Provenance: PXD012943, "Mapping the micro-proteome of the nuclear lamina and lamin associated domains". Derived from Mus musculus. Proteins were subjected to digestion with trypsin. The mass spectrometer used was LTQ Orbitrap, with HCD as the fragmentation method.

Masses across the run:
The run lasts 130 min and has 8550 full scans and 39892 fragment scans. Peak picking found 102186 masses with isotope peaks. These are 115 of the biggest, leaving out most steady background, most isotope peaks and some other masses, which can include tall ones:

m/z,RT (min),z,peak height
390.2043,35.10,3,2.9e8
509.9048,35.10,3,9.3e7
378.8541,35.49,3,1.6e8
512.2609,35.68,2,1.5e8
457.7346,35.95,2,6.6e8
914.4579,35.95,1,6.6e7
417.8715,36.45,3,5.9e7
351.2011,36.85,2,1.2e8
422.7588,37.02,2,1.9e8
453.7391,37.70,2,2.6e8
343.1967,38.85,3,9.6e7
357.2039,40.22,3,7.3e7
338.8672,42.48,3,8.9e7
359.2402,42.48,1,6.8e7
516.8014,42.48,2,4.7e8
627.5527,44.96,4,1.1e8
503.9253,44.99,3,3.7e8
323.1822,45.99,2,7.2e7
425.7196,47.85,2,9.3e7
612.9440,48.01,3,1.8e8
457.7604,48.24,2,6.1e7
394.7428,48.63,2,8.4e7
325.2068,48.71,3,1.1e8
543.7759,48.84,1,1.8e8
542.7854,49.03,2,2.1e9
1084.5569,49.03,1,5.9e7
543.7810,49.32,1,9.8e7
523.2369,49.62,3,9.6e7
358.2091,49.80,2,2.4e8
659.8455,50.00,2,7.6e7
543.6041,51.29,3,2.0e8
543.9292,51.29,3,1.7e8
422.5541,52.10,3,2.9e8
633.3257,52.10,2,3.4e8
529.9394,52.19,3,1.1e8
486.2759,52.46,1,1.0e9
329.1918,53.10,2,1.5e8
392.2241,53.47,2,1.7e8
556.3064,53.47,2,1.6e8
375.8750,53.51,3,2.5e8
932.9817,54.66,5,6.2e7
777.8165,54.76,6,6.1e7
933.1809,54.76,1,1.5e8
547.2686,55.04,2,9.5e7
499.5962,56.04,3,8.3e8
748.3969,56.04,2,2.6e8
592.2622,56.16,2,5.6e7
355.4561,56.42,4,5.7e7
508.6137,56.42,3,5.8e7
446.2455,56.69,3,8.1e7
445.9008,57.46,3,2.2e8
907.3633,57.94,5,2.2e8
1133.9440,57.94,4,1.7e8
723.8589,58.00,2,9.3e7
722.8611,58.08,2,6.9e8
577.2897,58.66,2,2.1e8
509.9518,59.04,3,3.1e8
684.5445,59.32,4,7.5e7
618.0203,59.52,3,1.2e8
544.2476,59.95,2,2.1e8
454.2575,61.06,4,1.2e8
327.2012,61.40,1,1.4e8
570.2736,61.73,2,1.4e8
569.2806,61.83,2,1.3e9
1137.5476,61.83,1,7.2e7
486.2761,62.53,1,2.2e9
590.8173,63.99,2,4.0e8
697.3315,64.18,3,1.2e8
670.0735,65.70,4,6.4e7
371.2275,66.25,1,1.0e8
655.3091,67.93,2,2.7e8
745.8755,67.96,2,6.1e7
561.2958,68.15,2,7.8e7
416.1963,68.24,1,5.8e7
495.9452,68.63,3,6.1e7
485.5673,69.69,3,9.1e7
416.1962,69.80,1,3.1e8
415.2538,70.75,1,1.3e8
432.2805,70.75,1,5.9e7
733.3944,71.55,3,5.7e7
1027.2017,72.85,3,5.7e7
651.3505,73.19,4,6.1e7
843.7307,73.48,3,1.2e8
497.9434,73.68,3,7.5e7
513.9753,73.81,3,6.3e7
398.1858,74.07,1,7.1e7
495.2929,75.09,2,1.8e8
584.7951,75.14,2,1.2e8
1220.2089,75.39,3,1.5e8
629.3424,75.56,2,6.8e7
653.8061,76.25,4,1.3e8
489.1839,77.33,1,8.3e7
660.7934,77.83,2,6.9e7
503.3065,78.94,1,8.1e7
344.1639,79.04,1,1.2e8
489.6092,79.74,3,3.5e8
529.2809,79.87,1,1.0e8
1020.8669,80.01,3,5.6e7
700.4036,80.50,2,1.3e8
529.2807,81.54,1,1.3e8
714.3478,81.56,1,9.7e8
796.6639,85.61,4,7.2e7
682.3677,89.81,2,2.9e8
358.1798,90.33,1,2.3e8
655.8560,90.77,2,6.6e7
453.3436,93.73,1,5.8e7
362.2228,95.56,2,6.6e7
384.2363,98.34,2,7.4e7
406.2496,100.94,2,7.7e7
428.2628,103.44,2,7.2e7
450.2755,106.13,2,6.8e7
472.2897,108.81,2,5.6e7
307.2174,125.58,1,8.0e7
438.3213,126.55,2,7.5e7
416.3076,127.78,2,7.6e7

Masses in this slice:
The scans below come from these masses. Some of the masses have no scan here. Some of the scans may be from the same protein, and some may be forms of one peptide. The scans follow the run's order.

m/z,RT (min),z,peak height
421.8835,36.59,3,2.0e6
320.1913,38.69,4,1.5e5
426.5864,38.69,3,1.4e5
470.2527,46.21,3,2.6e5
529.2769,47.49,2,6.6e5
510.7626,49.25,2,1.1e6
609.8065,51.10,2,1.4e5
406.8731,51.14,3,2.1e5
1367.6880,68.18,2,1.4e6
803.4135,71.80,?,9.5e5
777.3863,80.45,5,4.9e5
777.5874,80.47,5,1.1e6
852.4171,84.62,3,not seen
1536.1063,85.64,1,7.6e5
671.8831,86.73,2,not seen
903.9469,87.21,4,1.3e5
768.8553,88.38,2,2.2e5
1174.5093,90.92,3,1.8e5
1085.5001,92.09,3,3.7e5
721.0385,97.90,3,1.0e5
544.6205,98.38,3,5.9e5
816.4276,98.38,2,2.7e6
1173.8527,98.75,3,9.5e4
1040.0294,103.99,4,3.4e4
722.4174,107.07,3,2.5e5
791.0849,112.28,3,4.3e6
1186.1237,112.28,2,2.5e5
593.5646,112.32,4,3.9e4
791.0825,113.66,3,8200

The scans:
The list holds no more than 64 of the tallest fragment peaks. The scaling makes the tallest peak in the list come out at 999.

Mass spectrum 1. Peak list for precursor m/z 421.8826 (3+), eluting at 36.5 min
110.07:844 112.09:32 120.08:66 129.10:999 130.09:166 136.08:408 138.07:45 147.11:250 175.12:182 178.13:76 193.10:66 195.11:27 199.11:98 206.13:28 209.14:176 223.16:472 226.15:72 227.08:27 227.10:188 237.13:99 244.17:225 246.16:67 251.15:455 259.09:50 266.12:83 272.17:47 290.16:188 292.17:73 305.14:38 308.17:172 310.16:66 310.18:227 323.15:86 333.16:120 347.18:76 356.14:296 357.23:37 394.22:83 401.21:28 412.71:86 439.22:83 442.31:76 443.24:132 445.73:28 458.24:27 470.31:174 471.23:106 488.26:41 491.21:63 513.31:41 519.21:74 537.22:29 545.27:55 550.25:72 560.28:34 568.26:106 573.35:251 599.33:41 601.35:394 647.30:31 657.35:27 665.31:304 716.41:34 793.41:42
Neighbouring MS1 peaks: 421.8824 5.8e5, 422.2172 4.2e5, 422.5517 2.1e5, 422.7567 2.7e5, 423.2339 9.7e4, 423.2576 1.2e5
Peak annotations: 147.11 (y1 +K) | 310.18 (y2 +Y) | 439.22 (y3 +E) | 568.26 (y4 +E) | 665.31 (y5 +P) | 333.16 (y5 2+) | 793.41 (y6 +K) | 251.15 (b2 +HL) | 308.17 (b3 +G) | 471.23 (b4 +Y) | 599.33 (b5 +K) | 129.10 (y1-H2O) | 130.09 (y1-NH3) | 292.17 (y2-H2O) | 550.25 (y4-H2O) | 647.30 (y5-H2O) | 290.16 (b3-H2O) | 223.16 (a2) | 443.24 (a4) | 199.11 (PE-CO internal) | 226.15 (KP internal) | 227.10 (PE internal) | 259.09 (EE internal) | 356.14 (PEE internal) | 519.21 (PEEY internal) | 110.07 (Imm-H) | 136.08 (Imm-Y)
Peptide: HLGYKPEEYK 0.99
From: Unconventional myosin-Ic (Myo1c, Q9WTI7)

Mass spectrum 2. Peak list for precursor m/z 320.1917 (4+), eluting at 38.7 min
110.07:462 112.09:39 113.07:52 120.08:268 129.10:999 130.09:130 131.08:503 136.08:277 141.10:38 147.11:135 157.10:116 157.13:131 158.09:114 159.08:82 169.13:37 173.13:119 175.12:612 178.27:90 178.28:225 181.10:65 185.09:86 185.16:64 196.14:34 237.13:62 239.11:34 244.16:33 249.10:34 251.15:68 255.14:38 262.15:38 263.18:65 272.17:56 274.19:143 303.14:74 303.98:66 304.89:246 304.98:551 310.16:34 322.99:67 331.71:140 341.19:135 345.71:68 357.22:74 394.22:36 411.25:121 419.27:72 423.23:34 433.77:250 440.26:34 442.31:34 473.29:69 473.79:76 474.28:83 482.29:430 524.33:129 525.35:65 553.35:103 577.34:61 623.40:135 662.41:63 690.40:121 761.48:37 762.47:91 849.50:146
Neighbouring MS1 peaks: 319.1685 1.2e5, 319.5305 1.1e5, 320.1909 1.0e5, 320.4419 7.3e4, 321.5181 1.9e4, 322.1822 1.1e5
Peak annotations: 175.12 (y1 +R) | 274.19 (y2 +V) | 411.25 (y3 +H) | 524.33 (y4 +I) | 623.40 (y5 +V) | 433.77 (y7 2+ +SR) | 482.29 (y8 2+ +P) | 159.08 (b2 +SA) | 158.09 (y1-NH3) | 394.22 (y3-NH3) | 762.47 (y6-NH3) | 473.29 (y8-H2O 2+) | 473.79 (y8-NH3 2+) | 131.08 (a2) | 341.19 (PSR internal) | 440.26 (VPSR internal) | 553.35 (PSRVI internal) | 690.40 (PSRVIH internal) | 110.07 (Imm-H) | 112.09 (Imm-R-NH3) | 474.28 (y8-NH3 2+ iso1)
Peptide: SAGVPSRVIHVR 0.99
From: Polypyrimidine tract-binding protein 1 (Ptbp1, P17225)

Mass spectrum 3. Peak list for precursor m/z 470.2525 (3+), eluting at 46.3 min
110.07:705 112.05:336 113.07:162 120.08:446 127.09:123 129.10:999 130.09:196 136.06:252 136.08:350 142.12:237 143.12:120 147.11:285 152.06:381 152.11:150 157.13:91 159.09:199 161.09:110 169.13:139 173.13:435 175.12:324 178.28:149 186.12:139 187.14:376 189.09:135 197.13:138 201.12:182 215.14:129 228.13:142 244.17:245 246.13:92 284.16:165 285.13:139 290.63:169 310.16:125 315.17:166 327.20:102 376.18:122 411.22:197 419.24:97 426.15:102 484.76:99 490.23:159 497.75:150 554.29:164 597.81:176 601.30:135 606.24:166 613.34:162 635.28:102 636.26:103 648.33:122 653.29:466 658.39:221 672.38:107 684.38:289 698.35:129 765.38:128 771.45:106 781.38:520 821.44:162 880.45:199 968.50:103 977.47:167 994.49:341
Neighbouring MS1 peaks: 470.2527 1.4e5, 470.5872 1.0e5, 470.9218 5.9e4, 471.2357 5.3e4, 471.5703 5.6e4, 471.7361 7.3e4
Peak annotations: 147.11 (y1 +K) | 376.18 (y3 +ND) | 490.23 (y4 +N) | 653.29 (y5 +Y) | 781.38 (y6 +K) | 880.45 (y7 +V) | 994.49 (y8 +N) | 497.75 (y8 2+) | 554.29 (y9 2+ +L) | 597.81 (y10 2+ +S) | 648.33 (y11 2+ +T) | 215.14 (b2 +LT) | 129.10 (y1-H2O) | 130.09 (y1-NH3) | 635.28 (y5-H2O) | 636.26 (y5-NH3) | 977.47 (y8-NH3) | 197.13 (b2-H2O) | 284.16 (b3-H2O) | 187.14 (a2) | 315.17 (SLN internal) | 327.20 (LNV internal) | 136.08 (Imm-Y)
Peptide: LTSLNVKYNNDK 0.99
From: Polypyrimidine tract-binding protein 1 (Ptbp1, P17225) (or a close relative)

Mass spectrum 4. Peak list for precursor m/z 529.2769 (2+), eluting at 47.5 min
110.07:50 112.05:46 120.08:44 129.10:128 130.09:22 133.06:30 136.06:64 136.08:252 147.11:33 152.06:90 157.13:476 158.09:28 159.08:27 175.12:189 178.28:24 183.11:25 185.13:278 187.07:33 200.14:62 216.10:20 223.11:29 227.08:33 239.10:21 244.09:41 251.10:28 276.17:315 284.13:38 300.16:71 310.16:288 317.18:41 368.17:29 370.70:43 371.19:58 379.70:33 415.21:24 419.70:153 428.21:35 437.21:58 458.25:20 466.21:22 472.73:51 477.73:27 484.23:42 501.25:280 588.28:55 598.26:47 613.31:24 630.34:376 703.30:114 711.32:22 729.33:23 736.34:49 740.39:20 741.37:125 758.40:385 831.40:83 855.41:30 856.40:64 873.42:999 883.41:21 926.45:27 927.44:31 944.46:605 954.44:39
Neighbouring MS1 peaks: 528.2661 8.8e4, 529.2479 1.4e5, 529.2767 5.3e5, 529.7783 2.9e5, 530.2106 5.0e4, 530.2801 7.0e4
Peak annotations: 175.12 (y1 +R) | 276.17 (y2 +T) | 630.34 (y3 +K(bio)) | 758.40 (y4 +Q) | 379.70 (y4 2+) | 873.42 (y5 +D) | 437.21 (y5 2+) | 944.46 (y6 +A) | 472.73 (y6 2+) | 185.13 (b2 +LA) | 300.16 (b3 +D) | 428.21 (b4 +Q) | 158.09 (y1-NH3) | 613.31 (y3-NH3) | 740.39 (y4-H2O) | 741.37 (y4-NH3) | 370.70 (y4-H2O 2+) | 371.19 (y4-NH3 2+) | 855.41 (y5-H2O) | 856.40 (y5-NH3) | 926.45 (y6-H2O) | 927.44 (y6-NH3) | 157.13 (a2) | 159.08 (AD-CO internal) | 187.07 (AD internal) | 216.10 (DQ-CO internal) | 244.09 (DQ internal) | 598.26 (DQK(bio) internal)
Peptide: LADQK(bio)TR 0.90
From: Unconventional myosin-Ic (Myo1c, Q9WTI7) (or a close relative)

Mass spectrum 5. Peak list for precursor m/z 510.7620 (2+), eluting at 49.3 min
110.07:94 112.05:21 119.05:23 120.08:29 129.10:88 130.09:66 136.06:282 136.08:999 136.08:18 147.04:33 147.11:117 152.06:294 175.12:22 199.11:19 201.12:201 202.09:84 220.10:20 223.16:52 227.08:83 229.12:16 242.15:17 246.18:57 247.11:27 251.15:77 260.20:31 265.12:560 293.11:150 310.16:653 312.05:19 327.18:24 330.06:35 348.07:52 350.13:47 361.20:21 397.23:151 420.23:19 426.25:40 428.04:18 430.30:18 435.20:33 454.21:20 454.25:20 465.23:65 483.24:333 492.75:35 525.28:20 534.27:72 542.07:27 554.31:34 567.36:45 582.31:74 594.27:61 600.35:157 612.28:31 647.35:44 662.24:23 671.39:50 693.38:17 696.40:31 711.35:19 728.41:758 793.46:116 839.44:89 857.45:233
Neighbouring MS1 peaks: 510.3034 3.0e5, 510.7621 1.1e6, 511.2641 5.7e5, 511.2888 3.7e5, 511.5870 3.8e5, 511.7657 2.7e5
Peak annotations: 147.11 (y1 +K) | 246.18 (y2 +V) | 600.35 (y3 +K(bio)) | 671.39 (y4 +A) | 728.41 (y5 +G) | 857.45 (y6 +E) | 293.11 (b2 +YE) | 350.13 (b3 +G) | 129.10 (y1-H2O) | 130.09 (y1-NH3) | 839.44 (y6-H2O) | 420.23 (y6-H2O 2+) | 265.12 (a2) | 426.25 (K(bio)V-CO internal) | 454.25 (K(bio)V internal) | 483.24 (GAK(bio) internal) | 525.28 (AK(bio)V internal) | 582.31 (GAK(bio)V internal) | 612.28 (EGAK(bio) internal) | 136.08 (Imm-Y)
Peptide: YEGAK(bio)VK 0.90
From: Nuclear mitotic apparatus protein 1 (Numa1, E9Q7G0)

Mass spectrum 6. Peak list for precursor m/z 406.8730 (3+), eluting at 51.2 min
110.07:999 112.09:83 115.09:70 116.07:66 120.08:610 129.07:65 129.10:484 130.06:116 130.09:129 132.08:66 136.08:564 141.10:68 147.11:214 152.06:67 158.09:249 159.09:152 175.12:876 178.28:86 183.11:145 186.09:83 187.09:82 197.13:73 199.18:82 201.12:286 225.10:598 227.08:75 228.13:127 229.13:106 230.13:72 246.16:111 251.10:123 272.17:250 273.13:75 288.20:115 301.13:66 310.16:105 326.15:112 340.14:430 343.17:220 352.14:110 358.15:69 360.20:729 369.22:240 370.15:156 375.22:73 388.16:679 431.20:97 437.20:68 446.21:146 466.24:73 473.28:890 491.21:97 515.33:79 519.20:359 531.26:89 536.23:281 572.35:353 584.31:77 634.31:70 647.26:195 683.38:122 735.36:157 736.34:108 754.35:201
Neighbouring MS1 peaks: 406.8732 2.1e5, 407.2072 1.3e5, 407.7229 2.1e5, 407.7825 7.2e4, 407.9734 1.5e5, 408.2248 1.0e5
Peak annotations: 175.12 (y1 +R) | 246.16 (y2 +A) | 360.20 (y3 +N) | 473.28 (y4 +I) | 572.35 (y5 +V) | 225.10 (b2 +HS) | 388.16 (b3 +Y) | 519.20 (b4 +M) | 647.26 (b5 +Q) | 158.09 (y1-NH3) | 229.13 (y2-NH3) | 343.17 (y3-NH3) | 683.38 (y6-NH3) | 370.15 (b3-H2O) | 251.10 (b4-H2O 2+) | 491.21 (a4) | 186.09 (NA internal) | 228.13 (QV internal) | 110.07 (Imm-H) | 112.09 (Imm-R-NH3) | 136.08 (Imm-Y)
Peptide: HSYMQVINAR 0.99
From: Interferon-activable protein 204 (Ifi204, P0DOV2)

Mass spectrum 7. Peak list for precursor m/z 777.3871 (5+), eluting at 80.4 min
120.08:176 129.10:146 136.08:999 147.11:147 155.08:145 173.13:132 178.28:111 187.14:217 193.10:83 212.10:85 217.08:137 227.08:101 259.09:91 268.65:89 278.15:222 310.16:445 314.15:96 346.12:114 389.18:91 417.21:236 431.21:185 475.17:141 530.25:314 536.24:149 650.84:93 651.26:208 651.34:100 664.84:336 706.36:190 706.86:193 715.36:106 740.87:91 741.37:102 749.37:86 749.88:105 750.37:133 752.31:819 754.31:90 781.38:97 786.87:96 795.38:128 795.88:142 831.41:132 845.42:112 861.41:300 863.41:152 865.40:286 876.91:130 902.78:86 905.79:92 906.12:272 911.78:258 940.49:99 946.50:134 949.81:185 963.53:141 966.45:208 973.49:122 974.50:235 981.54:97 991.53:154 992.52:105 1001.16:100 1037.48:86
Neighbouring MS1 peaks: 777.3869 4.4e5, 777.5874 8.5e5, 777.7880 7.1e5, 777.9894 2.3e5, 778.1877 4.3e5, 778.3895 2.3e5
Peak annotations: 147.11 (y1 +K) | 278.15 (y2 +M) | 536.24 (y4 +EE) | 651.26 (y5 +D) | 752.31 (y6 +T) | 865.40 (y7 +I) | 966.45 (y8 +T) | 1037.48 (y9 +A) | 530.25 (b4) | 314.15 (b5 2+ +P) | 861.41 (b7 +PH) | 431.21 (b7 2+) | 974.50 (b8 +L) | 664.84 (b9 2+ +K(bio)) | 715.36 (b10 2+ +T) | 795.38 (b11 2+ +C(cam)) | 876.91 (b12 2+ +Y) | 911.78 (b21 3+) | 129.10 (y1-H2O) | 389.18 (y3-H2O) | 946.50 (a8) | 217.08 (ES internal) | 259.09 (EE internal) | 346.12 (TDE internal) | 475.17 (TDEE internal) | 136.08 (Imm-Y) | 795.88 (b11 2+ iso1)
Peptide: NRVC(cam)PPHLK(bio)TC(cam)YPLESRPTLSLATITDEEMK 0.90
From: Nuclear mitotic apparatus protein 1 (Numa1, E9Q7G0)

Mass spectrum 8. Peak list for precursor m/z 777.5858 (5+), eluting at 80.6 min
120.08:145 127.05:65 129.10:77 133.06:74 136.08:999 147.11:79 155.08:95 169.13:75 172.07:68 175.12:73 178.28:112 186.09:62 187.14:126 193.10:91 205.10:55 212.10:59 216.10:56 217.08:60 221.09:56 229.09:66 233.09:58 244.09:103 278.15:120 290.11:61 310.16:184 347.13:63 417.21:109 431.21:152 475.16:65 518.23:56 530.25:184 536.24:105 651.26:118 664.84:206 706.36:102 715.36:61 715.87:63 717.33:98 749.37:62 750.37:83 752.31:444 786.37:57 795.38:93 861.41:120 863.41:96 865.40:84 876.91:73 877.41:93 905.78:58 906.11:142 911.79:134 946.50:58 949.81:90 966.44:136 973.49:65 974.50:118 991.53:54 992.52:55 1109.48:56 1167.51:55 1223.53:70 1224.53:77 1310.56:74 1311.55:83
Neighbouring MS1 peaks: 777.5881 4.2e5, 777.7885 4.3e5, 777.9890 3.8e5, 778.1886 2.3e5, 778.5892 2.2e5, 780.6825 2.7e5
Peak annotations: 147.11 (y1 +K) | 278.15 (y2 +M) | 536.24 (y4 +EE) | 651.26 (y5 +D) | 752.31 (y6 +T) | 865.40 (y7 +I) | 966.44 (y8 +T) | 530.25 (b4) | 861.41 (b7 +PPH) | 431.21 (b7 2+) | 974.50 (b8 +L) | 664.84 (b9 2+ +K(bio)) | 715.36 (b10 2+ +T) | 795.38 (b11 2+ +C(cam)) | 876.91 (b12 2+ +Y) | 911.79 (b21 3+) | 129.10 (y1-H2O) | 518.23 (y4-H2O) | 786.37 (b11-H2O 2+) | 946.50 (a8) | 217.08 (ES internal) | 475.16 (TDEE internal) | 136.08 (Imm-Y) | 715.87 (b10 2+ iso1) | 877.41 (b12 2+ iso1)
Peptide: NRVC(cam)PPHLK(bio)TC(cam)YPLESRPTLSLATITDEEMK picked at isotope +1 0.90
From: Nuclear mitotic apparatus protein 1 (Numa1, E9Q7G0)

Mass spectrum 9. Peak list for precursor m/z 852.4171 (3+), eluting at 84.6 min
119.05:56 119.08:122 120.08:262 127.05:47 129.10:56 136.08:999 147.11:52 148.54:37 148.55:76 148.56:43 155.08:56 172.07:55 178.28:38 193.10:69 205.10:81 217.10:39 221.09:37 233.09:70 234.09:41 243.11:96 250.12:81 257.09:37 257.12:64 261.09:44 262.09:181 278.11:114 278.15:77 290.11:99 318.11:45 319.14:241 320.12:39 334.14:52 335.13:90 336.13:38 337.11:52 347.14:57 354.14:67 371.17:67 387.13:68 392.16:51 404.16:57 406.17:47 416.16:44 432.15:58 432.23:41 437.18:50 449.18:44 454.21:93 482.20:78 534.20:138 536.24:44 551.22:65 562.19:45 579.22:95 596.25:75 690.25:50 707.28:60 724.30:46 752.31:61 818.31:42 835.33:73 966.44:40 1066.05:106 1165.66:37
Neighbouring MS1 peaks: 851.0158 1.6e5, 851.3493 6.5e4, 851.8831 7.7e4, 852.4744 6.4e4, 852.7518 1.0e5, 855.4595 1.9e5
Against scan 7, this peptide measures about 1327.67 Da lighter. Shared peaks include scan 7's y1, y2, y4, y6 and y8.
Peak annotations: 147.11 (y1 +K) | 278.15 (y2 +M) | 536.24 (y4 +EE) | 752.31 (y6 +TD) | 966.44 (y8 +TI) | 1066.05 (y19 2+) | 262.09 (b2 +TC(cam)) | 129.10 (y1-H2O) | 234.09 (a2) | 136.08 (Imm-Y)
Peptide: TC(cam)YPLESRPTLSLATITDEEMK 0.90
From: Nuclear mitotic apparatus protein 1 (Numa1, E9Q7G0)

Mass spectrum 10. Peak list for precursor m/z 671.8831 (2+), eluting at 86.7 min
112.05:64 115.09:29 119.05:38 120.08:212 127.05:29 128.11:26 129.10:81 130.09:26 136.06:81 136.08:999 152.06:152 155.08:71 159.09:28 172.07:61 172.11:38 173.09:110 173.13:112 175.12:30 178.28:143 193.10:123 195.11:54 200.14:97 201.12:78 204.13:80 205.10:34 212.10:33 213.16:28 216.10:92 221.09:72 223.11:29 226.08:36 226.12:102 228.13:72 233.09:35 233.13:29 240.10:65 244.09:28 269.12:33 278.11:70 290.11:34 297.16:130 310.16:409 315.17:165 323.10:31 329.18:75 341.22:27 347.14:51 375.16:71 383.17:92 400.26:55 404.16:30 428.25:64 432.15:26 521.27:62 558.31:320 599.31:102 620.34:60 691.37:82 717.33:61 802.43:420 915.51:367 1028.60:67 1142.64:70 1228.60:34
Peak annotations: 204.13 (y2 +GK) | 558.31 (y3 +K(bio)) | 802.43 (y5 +ML) | 915.51 (y6 +L) | 1028.60 (y7 +L) | 1142.64 (y8 +N) | 201.12 (b2 +VT) | 315.17 (b3 +N) | 428.25 (b4 +L) | 129.10 (y1-H2O) | 130.09 (y1-NH3) | 297.16 (b3-H2O) | 173.13 (a2) | 400.26 (a4) | 329.18 (TNL internal) | 341.22 (NLL internal) | 599.31 (MLK(bio) internal)
Peptide: VTNLLMLK(bio)GK 0.90
From: Polypyrimidine tract-binding protein 1 (Ptbp1, P17225) (or a close relative)

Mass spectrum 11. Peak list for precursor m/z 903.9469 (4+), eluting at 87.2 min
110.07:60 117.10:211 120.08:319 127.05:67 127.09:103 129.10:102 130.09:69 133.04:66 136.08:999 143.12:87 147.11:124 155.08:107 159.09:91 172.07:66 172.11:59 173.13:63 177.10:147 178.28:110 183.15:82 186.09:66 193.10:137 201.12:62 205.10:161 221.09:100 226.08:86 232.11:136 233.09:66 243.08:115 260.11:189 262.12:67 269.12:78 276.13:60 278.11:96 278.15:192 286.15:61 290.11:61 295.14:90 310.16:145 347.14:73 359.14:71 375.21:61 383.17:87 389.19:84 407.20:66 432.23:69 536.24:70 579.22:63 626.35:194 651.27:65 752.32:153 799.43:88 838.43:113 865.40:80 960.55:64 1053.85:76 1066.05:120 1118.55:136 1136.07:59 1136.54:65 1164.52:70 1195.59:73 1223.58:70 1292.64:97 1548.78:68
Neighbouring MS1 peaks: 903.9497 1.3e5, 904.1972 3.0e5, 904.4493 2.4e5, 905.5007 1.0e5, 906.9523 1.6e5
Peak annotations: 147.11 (y1 +K) | 278.15 (y2 +M) | 407.20 (y3 +E) | 536.24 (y4 +E) | 651.27 (y5 +D) | 752.32 (y6 +T) | 865.40 (y7 +I) | 1548.78 (y14) | 1066.05 (y19 2+) | 1053.85 (y25 3+) | 1118.55 (y27 3+ +PP) | 260.11 (b2 +VC(cam)) | 129.10 (y1-H2O) | 130.09 (y1-NH3) | 389.19 (y3-H2O) | 1223.58 (b19-NH3 2+) | 232.11 (a2) | 799.43 (PPHLK(bio) internal) | 110.07 (Imm-H) | 133.04 (Imm-C(cam)) | 136.08 (Imm-Y)
Peptide: VC(cam)PPHLK(bio)TC(cam)YPLESRPTLSLATITDEEMK 0.25
From: Nuclear mitotic apparatus protein 1 (Numa1, E9Q7G0), if the peptide is right

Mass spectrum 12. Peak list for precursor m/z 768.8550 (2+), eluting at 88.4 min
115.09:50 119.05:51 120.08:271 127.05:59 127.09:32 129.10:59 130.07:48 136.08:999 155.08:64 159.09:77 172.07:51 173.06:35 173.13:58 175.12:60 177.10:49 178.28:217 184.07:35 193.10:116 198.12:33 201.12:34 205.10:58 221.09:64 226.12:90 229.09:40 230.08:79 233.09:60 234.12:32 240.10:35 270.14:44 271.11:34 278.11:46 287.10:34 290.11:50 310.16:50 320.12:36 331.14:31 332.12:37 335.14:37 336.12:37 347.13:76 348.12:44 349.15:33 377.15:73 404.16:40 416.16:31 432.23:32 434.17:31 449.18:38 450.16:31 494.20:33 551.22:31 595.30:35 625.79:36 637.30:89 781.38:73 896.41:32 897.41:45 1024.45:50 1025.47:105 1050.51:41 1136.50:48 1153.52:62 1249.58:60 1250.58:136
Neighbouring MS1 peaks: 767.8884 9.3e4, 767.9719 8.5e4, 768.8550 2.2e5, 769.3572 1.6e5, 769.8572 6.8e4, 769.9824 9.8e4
Peak annotations: 175.12 (y1 +R) | 432.23 (y3 +WA) | 595.30 (y4 +Y) | 781.38 (y5 +W) | 896.41 (y6 +D) | 1024.45 (y7 +Q) | 1249.58 (y9 +PQ) | 136.08 (Imm-Y) | 159.09 (Imm-W)
Peptide: WTPQQDWYWAR 0.99
From: Histone-lysine N-methyltransferase KMT5C (Kmt5c, Q6Q783)

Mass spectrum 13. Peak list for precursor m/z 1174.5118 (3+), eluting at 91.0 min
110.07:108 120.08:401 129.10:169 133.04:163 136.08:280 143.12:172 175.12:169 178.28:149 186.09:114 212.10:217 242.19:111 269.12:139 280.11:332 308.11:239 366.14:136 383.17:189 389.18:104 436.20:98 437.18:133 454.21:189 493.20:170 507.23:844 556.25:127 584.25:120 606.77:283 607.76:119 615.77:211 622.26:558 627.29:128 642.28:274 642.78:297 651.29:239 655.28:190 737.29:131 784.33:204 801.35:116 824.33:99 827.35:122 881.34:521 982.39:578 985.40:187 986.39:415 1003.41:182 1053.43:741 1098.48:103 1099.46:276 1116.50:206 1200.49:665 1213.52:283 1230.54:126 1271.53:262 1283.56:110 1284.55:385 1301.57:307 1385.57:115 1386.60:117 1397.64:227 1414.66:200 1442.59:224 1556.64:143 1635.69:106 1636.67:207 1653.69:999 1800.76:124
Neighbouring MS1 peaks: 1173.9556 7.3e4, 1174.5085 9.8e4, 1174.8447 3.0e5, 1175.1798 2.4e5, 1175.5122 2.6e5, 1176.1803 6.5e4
Peak annotations: 175.12 (y1 +R) | 436.20 (y3 +TC(cam)) | 507.23 (y4 +A) | 622.26 (y5 +D) | 737.29 (y6 +D) | 824.33 (y7 +S) | 881.34 (y8 +G) | 982.39 (y9 +T) | 1053.43 (y10 +A) | 1200.49 (y11 +F) | 1271.53 (y12 +A) | 1385.57 (y13 +N) | 1442.59 (y14 +G) | 1556.64 (y15 +N) | 1653.69 (y16 +P) | 827.35 (y16 2+) | 1800.76 (y17 +F) | 801.35 (b7) | 1003.41 (b9 +SD) | 1116.50 (b10 +I) | 1230.54 (b11 +N) | 615.77 (b11 2+) | 1301.57 (b12 +A) | 651.29 (b12 2+) | 1414.66 (b13 +I) | 1635.69 (y16-H2O) | 1636.67 (y16-NH3) | 212.10 (b2-H2O) | 655.28 (b6-NH3) | 784.33 (b7-NH3) | 985.40 (b9-H2O) | 986.39 (b9-NH3) | 493.20 (b9-H2O 2+) | 1098.48 (b10-H2O) | 1099.46 (b10-NH3) | 1213.52 (b11-NH3) | 606.77 (b11-H2O 2+) | 1283.56 (b12-H2O) | 1284.55 (b12-NH3) | 642.28 (b12-H2O 2+) | 642.78 (b12-NH3 2+) | 1397.64 (b13-NH3) | 186.09 (NA internal) | 269.12 (PNG internal) | 280.11 (C(cam)F-CO internal) | 308.11 (C(cam)F internal) | 383.17 (PNGN internal) | 454.21 (PNGNA internal) | 110.07 (Imm-H) | 120.08 (Imm-F) | 133.04 (Imm-C(cam))
Peptide: QTFTGHESDINAIC(cam)FFPNGNAFATGSDDATC(cam)R 0.99
From: Guanine nucleotide-binding protein G(I)/G(S)/G(T) subunit beta-1 (Gnb1, P62874)

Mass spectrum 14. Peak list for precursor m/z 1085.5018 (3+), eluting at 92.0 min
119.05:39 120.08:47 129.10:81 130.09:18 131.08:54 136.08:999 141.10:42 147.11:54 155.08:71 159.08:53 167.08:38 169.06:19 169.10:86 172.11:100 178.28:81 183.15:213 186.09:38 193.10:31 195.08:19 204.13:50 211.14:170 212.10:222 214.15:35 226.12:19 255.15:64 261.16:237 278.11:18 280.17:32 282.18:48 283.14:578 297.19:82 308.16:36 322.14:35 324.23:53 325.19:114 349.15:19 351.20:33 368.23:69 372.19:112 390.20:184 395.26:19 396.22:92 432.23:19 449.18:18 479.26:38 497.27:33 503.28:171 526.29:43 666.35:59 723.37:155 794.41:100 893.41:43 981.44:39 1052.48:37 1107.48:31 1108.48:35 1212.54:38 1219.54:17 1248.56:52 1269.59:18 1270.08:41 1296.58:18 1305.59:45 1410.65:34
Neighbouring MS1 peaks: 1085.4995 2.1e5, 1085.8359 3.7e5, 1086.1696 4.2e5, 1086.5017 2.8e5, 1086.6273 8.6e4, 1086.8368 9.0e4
Peak annotations: 147.11 (y1 +K) | 261.16 (y2 +N) | 131.08 (y2 2+) | 390.20 (y3 +E) | 1212.54 (y19 2+) | 212.10 (b2 +NP) | 325.19 (b3 +L) | 129.10 (y1-H2O) | 130.09 (y1-NH3) | 372.19 (y3-H2O) | 195.08 (b2-NH3) | 308.16 (b3-NH3) | 297.19 (a3) | 183.15 (PL-CO internal) | 211.14 (PL internal) | 120.08 (Imm-F) | 136.08 (Imm-Y)
Peptide: NPLC(cam)KAFFQRPRDHC(cam)SEGDVTWYENK 0.60
From: Potassium channel tetramerisation domain containing 1 (Kctd1, E9Q6T9), if the peptide is right

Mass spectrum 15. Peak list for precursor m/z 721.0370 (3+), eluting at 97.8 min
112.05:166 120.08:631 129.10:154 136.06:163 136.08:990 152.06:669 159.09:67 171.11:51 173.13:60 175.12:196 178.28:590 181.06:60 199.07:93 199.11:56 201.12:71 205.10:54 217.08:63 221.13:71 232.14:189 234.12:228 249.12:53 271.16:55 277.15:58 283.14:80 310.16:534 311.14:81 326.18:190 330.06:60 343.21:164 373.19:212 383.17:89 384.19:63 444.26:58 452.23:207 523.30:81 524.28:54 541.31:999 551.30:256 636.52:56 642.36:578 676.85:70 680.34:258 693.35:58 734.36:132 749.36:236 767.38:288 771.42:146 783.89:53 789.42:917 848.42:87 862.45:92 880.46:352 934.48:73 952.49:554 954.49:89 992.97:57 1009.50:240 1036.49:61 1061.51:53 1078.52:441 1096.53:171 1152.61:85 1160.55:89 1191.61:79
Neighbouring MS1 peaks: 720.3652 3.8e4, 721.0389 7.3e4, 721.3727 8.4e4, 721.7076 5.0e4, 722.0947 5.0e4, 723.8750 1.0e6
Peak annotations: 175.12 (y1 +R) | 343.21 (y3 +PA) | 444.26 (y4 +T) | 541.31 (y5 +P) | 271.16 (y5 2+) | 642.36 (y6 +T) | 789.42 (y7 +F) | 952.49 (y8 +Y) | 1152.61 (y10 +SL) | 452.23 (b2 +PK(bio)) | 551.30 (b3 +V) | 680.34 (b4 +E) | 767.38 (b5 +S) | 384.19 (b5 2+) | 880.46 (b6 +L) | 1009.50 (b7 +E) | 1096.53 (b8 +S) | 326.18 (y3-NH3) | 524.28 (y5-NH3) | 771.42 (y7-H2O) | 934.48 (y8-H2O) | 749.36 (b5-H2O) | 862.45 (b6-H2O) | 1078.52 (b8-H2O) | 1191.61 (b9-H2O) | 523.30 (a3) | 171.11 (TP-CO internal) | 173.13 (SL-CO internal) | 199.07 (ES-H2O internal) | 199.11 (TP internal) | 201.12 (SL internal) | 217.08 (ES internal) | 221.13 (FT-CO internal) | 249.12 (FT internal) | 277.15 (LY internal) | 283.14 (YF-CO internal) | 311.14 (YF internal) | 120.08 (Imm-F) | 136.08 (Imm-Y)
Peptide: PK(bio)VESLESLYFTPTPAR 0.90
From: Nuclear mitotic apparatus protein 1 (Numa1, E9Q7G0)

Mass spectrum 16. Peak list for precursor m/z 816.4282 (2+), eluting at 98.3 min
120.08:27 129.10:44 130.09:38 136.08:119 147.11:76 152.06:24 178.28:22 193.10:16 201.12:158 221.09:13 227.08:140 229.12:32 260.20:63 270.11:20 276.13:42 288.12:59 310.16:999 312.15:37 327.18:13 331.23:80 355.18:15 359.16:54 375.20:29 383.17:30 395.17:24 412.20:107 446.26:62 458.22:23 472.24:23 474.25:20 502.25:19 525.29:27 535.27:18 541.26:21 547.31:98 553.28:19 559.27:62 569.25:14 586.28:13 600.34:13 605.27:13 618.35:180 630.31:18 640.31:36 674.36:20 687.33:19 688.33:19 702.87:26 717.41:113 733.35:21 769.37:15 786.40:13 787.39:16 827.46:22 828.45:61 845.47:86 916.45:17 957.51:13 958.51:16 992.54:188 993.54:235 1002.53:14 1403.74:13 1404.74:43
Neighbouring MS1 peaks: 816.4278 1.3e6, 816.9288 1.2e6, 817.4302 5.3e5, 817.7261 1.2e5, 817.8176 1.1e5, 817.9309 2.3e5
Peak annotations: 147.11 (y1 +K) | 260.20 (y2 +L) | 331.23 (y3 +A) | 446.26 (y4 +D) | 547.31 (y5 +T) | 618.35 (y6 +A) | 717.41 (y7 +V) | 845.47 (y8 +Q) | 992.54 (y9 +F) | 1403.74 (y11 +GK(bio)) | 229.12 (b2 +DL) | 640.31 (b4 +GK(bio)) | 458.22 (b6 2+ +FQ) | 129.10 (y1-H2O) | 130.09 (y1-NH3) | 600.34 (y6-H2O) | 827.46 (y8-H2O) | 828.45 (y8-NH3) | 769.37 (b5-H2O) | 201.12 (a2) | 270.11 (ATD-H2O internal) | 288.12 (ATD internal) | 359.16 (ATDA internal) | 375.20 (FQV internal) | 525.29 (LGK(bio) internal) | 559.27 (GK(bio)F internal) | 630.31 (K(bio)FQ internal) | 687.33 (GK(bio)FQ internal) | 120.08 (Imm-F) | 993.54 (y9 iso1)
Peptide: DLGK(bio)FQVATDALK 0.90
From: Nuclear mitotic apparatus protein 1 (Numa1, E9Q7G0)

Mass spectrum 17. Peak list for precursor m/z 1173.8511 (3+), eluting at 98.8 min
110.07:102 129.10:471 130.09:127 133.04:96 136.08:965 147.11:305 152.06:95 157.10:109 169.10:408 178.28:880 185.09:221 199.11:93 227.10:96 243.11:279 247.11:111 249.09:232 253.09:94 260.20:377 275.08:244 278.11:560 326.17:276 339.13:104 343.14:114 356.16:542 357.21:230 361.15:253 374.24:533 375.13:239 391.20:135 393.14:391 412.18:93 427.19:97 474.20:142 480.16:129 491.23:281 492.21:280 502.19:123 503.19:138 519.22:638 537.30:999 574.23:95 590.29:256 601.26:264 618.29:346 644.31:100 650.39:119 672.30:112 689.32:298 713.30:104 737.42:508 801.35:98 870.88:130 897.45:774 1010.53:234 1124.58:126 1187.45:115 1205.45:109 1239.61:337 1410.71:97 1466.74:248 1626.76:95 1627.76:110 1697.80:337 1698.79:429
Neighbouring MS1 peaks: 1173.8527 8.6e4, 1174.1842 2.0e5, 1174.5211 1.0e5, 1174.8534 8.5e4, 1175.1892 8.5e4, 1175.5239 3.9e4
Peak annotations: 147.11 (y1 +K) | 260.20 (y2 +L) | 374.24 (y3 +N) | 537.30 (y4 +Y) | 650.39 (y5 +I) | 737.42 (y6 +S) | 897.45 (y7 +C(cam)) | 1010.53 (y8 +I) | 1124.58 (y9 +N) | 1239.61 (y10 +D) | 1466.74 (y13 +GGL) | 1626.76 (y14 +C(cam)) | 1697.80 (y15 +A) | 393.14 (b3 +SSW(diox)) | 492.21 (b4 +V) | 1205.45 (b10) | 129.10 (y1-H2O) | 130.09 (y1-NH3) | 357.21 (y3-NH3) | 375.13 (b3-H2O) | 474.20 (b4-H2O) | 1187.45 (b10-H2O) | 157.10 (PS-CO internal) | 169.10 (AP internal) | 185.09 (PS internal) | 247.11 (VM(ox) internal) | 249.09 (M(ox)T internal) | 275.08 (C(cam)GG internal) | 278.11 (NY internal) | 343.14 (IC(cam)S-H2O internal) | 356.16 (PSGN internal) | 361.15 (IC(cam)S internal) | 391.20 (IYN internal) | 480.16 (M(ox)TC(cam)A internal) | 503.19 (DNIC(cam) internal) | 519.22 (PSGNY internal) | 618.29 (PSGNYV internal) | 133.04 (Imm-C(cam)) | 136.08 (Imm-Y) | 1627.76 (y14 iso1) | 1698.79 (y15 iso1)
Peptide: SSW(diox)VM(ox)TC(cam)AYAPSGNYVAC(cam)GGLDNIC(cam)SIYNLK 0.85
From: Guanine nucleotide-binding protein G(I)/G(S)/G(T) subunit beta-1 (Gnb1, P62874) (or a close relative)

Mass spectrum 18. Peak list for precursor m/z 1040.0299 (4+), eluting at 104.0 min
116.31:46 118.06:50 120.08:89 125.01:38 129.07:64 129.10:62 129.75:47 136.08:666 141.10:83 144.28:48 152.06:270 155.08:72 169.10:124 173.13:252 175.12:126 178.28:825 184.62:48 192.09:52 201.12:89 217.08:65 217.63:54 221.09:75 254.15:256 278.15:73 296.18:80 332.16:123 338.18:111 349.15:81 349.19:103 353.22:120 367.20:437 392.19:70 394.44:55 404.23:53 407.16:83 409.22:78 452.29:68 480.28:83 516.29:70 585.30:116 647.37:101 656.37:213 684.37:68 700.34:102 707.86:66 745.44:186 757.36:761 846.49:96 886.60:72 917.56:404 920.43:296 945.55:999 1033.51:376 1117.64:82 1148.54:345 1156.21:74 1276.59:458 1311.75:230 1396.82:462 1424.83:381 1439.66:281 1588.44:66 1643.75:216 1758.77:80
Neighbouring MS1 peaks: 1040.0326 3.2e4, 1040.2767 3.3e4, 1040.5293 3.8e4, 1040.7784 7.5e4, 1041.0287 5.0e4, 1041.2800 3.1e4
Peak annotations: 175.12 (y1 +R) | 338.18 (y2 +Y) | 409.22 (y3 +A) | 700.34 (y6 +GYA) | 757.36 (y7 +G) | 920.43 (y8 +Y) | 1033.51 (y9 +L) | 1148.54 (y10 +D) | 1276.59 (y12 +GA) | 1439.66 (y13 +Y) | 1643.75 (y15 +GF) | 1758.77 (y16 +D) | 201.12 (b2 +TV) | 846.49 (b8) | 945.55 (b9 +V) | 1311.75 (b13) | 656.37 (b13 2+) | 1424.83 (b14 +I) | 392.19 (y3-NH3) | 647.37 (b13-H2O 2+) | 173.13 (a2) | 917.56 (a9) | 1396.82 (a14) | 129.07 (GA internal) | 141.10 (PA-CO internal) | 155.08 (PG internal) | 169.10 (PA internal) | 221.09 (YG internal) | 254.15 (PGV internal) | 332.16 (PAY internal) | 349.15 (GGYA internal) | 353.22 (AIPA internal) | 367.20 (PPTA internal) | 407.16 (YQD internal) | 480.28 (PPTAI internal) | 585.30 (PAYPGV internal) | 120.08 (Imm-F) | 136.08 (Imm-Y)
Peptide: TVYGAVR(me2)AVPPTAIPAYPGVVYQDGFYGADLYGGYAAYR 0.35
From: RNA binding protein fox-1 homolog 2 (Rbfox2, Q8BP71), if the peptide is right

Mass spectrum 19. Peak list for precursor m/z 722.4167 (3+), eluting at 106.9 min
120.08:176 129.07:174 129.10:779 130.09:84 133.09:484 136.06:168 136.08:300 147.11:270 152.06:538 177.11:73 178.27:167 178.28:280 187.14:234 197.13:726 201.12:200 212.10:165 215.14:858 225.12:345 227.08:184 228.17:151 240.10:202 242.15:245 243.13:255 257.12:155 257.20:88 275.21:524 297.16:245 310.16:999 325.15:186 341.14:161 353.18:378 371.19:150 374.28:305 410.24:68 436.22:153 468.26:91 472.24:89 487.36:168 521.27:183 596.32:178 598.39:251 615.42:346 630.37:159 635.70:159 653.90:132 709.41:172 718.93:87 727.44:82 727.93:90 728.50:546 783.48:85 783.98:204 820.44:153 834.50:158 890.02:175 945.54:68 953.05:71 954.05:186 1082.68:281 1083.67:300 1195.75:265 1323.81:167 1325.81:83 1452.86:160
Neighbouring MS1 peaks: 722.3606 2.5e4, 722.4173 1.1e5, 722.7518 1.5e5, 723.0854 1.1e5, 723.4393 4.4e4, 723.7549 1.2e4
Peak annotations: 147.11 (y1 +K) | 275.21 (y2 +K) | 374.28 (y3 +V) | 487.36 (y4 +L) | 615.42 (y5 +Q) | 728.50 (y6 +I) | 1082.68 (y7 +K(bio)) | 1195.75 (y8 +L) | 598.39 (y8 2+) | 1323.81 (y9 +Q) | 1452.86 (y10 +E) | 783.48 (y11 2+ +L) | 243.13 (b2 +EL) | 371.19 (b3 +Q) | 129.10 (y1-H2O) | 130.09 (y1-NH3) | 257.20 (y2-H2O) | 653.90 (y9-NH3 2+) | 953.05 (y14-H2O 2+) | 225.12 (b2-H2O) | 353.18 (b3-H2O) | 215.14 (a2) | 472.24 (QTLE internal) | 596.32 (QLK(bio) internal) | 709.41 (QLK(bio)I internal) | 1083.67 (y7 iso1)
Peptide: ELQQTLEQLK(bio)IQLVKK 0.90
From: Nuclear mitotic apparatus protein 1 (Numa1, E9Q7G0)

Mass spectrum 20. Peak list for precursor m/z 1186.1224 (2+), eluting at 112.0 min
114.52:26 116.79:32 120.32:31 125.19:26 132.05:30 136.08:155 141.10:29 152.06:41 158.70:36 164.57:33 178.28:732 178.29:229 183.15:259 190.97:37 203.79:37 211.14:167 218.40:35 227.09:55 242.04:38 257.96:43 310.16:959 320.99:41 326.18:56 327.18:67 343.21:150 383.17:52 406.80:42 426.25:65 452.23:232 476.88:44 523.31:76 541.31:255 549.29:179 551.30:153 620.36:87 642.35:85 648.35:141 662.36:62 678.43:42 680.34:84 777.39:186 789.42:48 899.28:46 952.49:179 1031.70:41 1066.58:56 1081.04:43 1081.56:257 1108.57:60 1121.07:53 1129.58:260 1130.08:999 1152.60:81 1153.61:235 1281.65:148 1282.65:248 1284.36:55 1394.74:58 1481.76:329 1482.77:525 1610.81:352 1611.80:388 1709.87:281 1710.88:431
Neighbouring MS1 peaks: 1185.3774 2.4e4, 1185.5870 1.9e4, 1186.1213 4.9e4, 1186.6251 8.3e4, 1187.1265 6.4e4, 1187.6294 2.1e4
Against scan 15, this peptide measures about 210.14 Da heavier. Recurring here: that scan's y3, y5, y6, y7, y8 and y10. Moved by the same mass: scan 15's b2 to 662.36 (b4 here).
Peak annotations: 343.21 (y3 +PAR) | 541.31 (y5 +PT) | 642.35 (y6 +T) | 789.42 (y7 +F) | 952.49 (y8 +Y) | 1152.60 (y10 +SL) | 1281.65 (y11 +E) | 1394.74 (y12 +L) | 1481.76 (y13 +S) | 1610.81 (y14 +E) | 1709.87 (y15 +V) | 1129.58 (y18 2+ +PPK(bio)) | 211.14 (b2 +LP) | 662.36 (b4 +PK(bio)) | 326.18 (y3-NH3) | 1121.07 (y18-NH3 2+) | 183.15 (a2) | 549.29 (PPK(bio) internal) | 551.30 (PK(bio)V internal) | 648.35 (PPK(bio)V internal) | 680.34 (PK(bio)VE internal) | 777.39 (PPK(bio)VE internal) | 136.08 (Imm-Y) | 1482.77 (y13 iso1) | 1611.80 (y14 iso1) | 1710.88 (y15 iso1)
Peptide: LPPK(bio)VESLESLYFTPTPAR 0.90
From: Nuclear mitotic apparatus protein 1 (Numa1, E9Q7G0)

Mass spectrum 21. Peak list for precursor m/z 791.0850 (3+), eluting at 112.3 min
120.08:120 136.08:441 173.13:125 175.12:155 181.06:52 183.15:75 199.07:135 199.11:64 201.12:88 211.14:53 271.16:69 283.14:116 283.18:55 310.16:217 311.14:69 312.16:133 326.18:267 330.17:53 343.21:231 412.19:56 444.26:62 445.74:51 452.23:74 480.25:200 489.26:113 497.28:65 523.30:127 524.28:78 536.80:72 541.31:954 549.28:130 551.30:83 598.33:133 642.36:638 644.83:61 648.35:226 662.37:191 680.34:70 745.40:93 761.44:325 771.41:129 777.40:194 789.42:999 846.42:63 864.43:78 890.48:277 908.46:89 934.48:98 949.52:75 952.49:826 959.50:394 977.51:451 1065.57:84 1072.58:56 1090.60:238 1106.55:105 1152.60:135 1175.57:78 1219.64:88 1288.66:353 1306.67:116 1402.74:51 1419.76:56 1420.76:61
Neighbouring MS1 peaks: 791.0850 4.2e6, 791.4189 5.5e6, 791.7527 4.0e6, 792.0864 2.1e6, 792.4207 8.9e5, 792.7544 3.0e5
Same neutral mass and time as scan 20, whose b2, b4, y3, y5, y6, y7, y8 and y10 are here too. So this is probably the same peptide, though this scan can't settle it alone.
Peak annotations: no assignments
Peptide: no confident match

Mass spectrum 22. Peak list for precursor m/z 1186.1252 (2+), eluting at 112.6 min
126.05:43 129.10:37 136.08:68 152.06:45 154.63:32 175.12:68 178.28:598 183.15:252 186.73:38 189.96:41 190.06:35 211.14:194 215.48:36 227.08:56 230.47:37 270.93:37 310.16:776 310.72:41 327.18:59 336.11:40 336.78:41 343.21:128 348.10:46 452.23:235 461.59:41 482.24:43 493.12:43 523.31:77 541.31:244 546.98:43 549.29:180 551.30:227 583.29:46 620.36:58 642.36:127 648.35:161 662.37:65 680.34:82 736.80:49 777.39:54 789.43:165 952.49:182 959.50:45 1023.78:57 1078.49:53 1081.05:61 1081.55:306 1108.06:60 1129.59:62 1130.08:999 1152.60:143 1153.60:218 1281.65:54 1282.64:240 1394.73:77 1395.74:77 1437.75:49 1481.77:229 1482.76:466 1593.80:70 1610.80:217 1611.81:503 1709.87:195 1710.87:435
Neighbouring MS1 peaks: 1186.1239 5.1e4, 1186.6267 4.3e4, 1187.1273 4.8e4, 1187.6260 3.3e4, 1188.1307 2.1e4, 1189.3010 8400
Same precursor as scan 20. Shared peaks include that scan's y8, y10, y11, y12, y13, y14, y15 and y18 2+.
Peak annotations: 175.12 (y1 +R) | 343.21 (y3 +PA) | 541.31 (y5 +PT) | 642.36 (y6 +T) | 789.43 (y7 +F) | 952.49 (y8 +Y) | 1152.60 (y10 +SL) | 1281.65 (y11 +E) | 1394.73 (y12 +L) | 1481.77 (y13 +S) | 1610.80 (y14 +E) | 1709.87 (y15 +V) | 1081.05 (y17 2+ +PK(bio)) | 1129.59 (y18 2+ +P) | 211.14 (b2 +LP) | 662.37 (b4 +PK(bio)) | 959.50 (b7-H2O) | 183.15 (a2) | 549.29 (PPK(bio) internal) | 551.30 (PK(bio)V internal) | 583.29 (K(bio)VE internal) | 648.35 (PPK(bio)V internal) | 680.34 (PK(bio)VE internal) | 777.39 (PPK(bio)VE internal) | 136.08 (Imm-Y) | 1395.74 (y12 iso1)
Peptide: LPPK(bio)VESLESLYFTPTPAR 0.90
From: Nuclear mitotic apparatus protein 1 (Numa1, E9Q7G0)

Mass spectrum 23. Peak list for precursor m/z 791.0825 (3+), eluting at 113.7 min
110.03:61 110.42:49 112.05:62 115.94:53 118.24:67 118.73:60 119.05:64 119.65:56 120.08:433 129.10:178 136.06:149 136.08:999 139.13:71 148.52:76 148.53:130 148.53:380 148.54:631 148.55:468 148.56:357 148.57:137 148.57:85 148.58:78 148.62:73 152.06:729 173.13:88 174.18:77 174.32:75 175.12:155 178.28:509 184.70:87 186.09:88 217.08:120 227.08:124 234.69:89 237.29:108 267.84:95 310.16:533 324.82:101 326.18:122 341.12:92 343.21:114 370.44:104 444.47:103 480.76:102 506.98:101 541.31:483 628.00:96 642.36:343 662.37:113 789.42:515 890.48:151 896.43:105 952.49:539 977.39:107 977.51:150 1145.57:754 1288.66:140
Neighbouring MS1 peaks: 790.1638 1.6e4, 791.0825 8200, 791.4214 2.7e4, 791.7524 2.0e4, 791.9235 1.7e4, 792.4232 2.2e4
The same neutral mass as scan 20, in a different charge state, but 2 min later. Recurring here: that scan's b4, y3, y5, y6, y7 and y8.
Peak annotations: 175.12 (y1 +R) | 343.21 (y3 +PA) | 541.31 (y5 +PT) | 642.36 (y6 +T) | 789.42 (y7 +F) | 952.49 (y8 +Y) | 662.37 (b4) | 890.48 (b6 +VE) | 977.51 (b7 +S) | 326.18 (y3-NH3) | 1288.66 (b10-H2O) | 120.08 (Imm-F) | 136.08 (Imm-Y)
Peptide: LPPK(bio)VESLESLYFTPTPAR 0.80
From: Nuclear mitotic apparatus protein 1 (Numa1, E9Q7G0), if the peptide is right

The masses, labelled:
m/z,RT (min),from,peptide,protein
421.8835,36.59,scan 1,HLGYKPEEYK,Myo1c
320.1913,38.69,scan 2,SAGVPSRVIHVR,Ptbp1
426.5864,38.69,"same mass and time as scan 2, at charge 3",SAGVPSRVIHVR,Ptbp1
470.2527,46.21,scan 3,LTSLNVKYNNDK,Ptbp1 (or a close relative)
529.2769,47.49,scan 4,LADQK(bio)TR,Myo1c (or a close relative)
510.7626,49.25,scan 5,YEGAK(bio)VK,Numa1
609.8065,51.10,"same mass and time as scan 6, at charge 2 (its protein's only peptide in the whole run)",HSYMQVINAR,Ifi204 (rests on one peptide)
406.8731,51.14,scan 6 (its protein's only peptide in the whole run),HSYMQVINAR,Ifi204 (rests on one peptide)
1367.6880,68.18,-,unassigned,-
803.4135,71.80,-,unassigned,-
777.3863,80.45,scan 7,NRVC(cam)PPHLK(bio)TC(cam)YPLESRPTLSLATITDEEMK,Numa1
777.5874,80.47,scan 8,NRVC(cam)PPHLK(bio)TC(cam)YPLESRPTLSLATITDEEMK picked at isotope +1,Numa1
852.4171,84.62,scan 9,TC(cam)YPLESRPTLSLATITDEEMK,Numa1
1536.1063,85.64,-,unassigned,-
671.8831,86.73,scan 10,VTNLLMLK(bio)GK,Ptbp1 (or a close relative)
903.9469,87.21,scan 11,VC(cam)PPHLK(bio)TC(cam)YPLESRPTLSLATITDEEMK (only a guess),"Numa1, if the peptide is right"
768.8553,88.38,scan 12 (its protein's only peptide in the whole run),WTPQQDWYWAR,Kmt5c (rests on one peptide)
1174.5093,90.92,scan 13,QTFTGHESDINAIC(cam)FFPNGNAFATGSDDATC(cam)R,Gnb1
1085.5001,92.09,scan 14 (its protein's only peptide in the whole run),NPLC(cam)KAFFQRPRDHC(cam)SEGDVTWYENK (uncertain),"Kctd1, if the peptide is right (rests on one peptide)"
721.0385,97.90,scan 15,PK(bio)VESLESLYFTPTPAR,Numa1
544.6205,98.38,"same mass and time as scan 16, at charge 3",DLGK(bio)FQVATDALK,Numa1
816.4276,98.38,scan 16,DLGK(bio)FQVATDALK,Numa1
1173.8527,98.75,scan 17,SSW(diox)VM(ox)TC(cam)AYAPSGNYVAC(cam)GGLDNIC(cam)SIYNLK,Gnb1 (or a close relative)
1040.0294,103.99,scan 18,TVYGAVR(me2)AVPPTAIPAYPGVVYQDGFYGADLYGGYAAYR (only a guess),"Rbfox2, if the peptide is right"
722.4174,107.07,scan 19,ELQQTLEQLK(bio)IQLVKK,Numa1
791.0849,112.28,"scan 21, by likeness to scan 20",LPPK(bio)VESLESLYFTPTPAR,Numa1
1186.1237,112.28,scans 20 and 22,LPPK(bio)VESLESLYFTPTPAR,Numa1
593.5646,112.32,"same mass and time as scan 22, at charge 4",LPPK(bio)VESLESLYFTPTPAR,Numa1
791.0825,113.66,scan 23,LPPK(bio)VESLESLYFTPTPAR (uncertain),"Numa1, if the peptide is right"

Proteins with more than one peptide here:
- Scans 1 and 4: 2 peptides of Unconventional myosin-Ic (Myo1c, Q9WTI7). These scans cover residues 528-534 and 700-709 of its 1063 residues. 1 of the peptides could also come from a close relative.
- Scans 2, 3 and 10: 3 peptides of Polypyrimidine tract-binding protein 1 (Ptbp1, P17225). These scans cover residues 52-63, 84-93 and 259-270 of its 555 residues. 2 of the peptides could also come from a close relative.
- Scans 5, 7, 8, 9, 15, 16, 19, 20 and 22: 7 peptides of Nuclear mitotic apparatus protein 1 (Numa1, E9Q7G0). These scans cover residues 1069-1084, 1508-1514, 1678-1690, 1745-1763 and 1909-1939 of its 2094 residues. Scans 11 and 23 may belong here too.
- Scans 13 and 17: 2 peptides of Guanine nucleotide-binding protein G(I)/G(S)/G(T) subunit beta-1 (Gnb1, P62874). These scans cover residues 97-127 and 220-251 of its 340 residues. 1 of the peptides could also come from a close relative.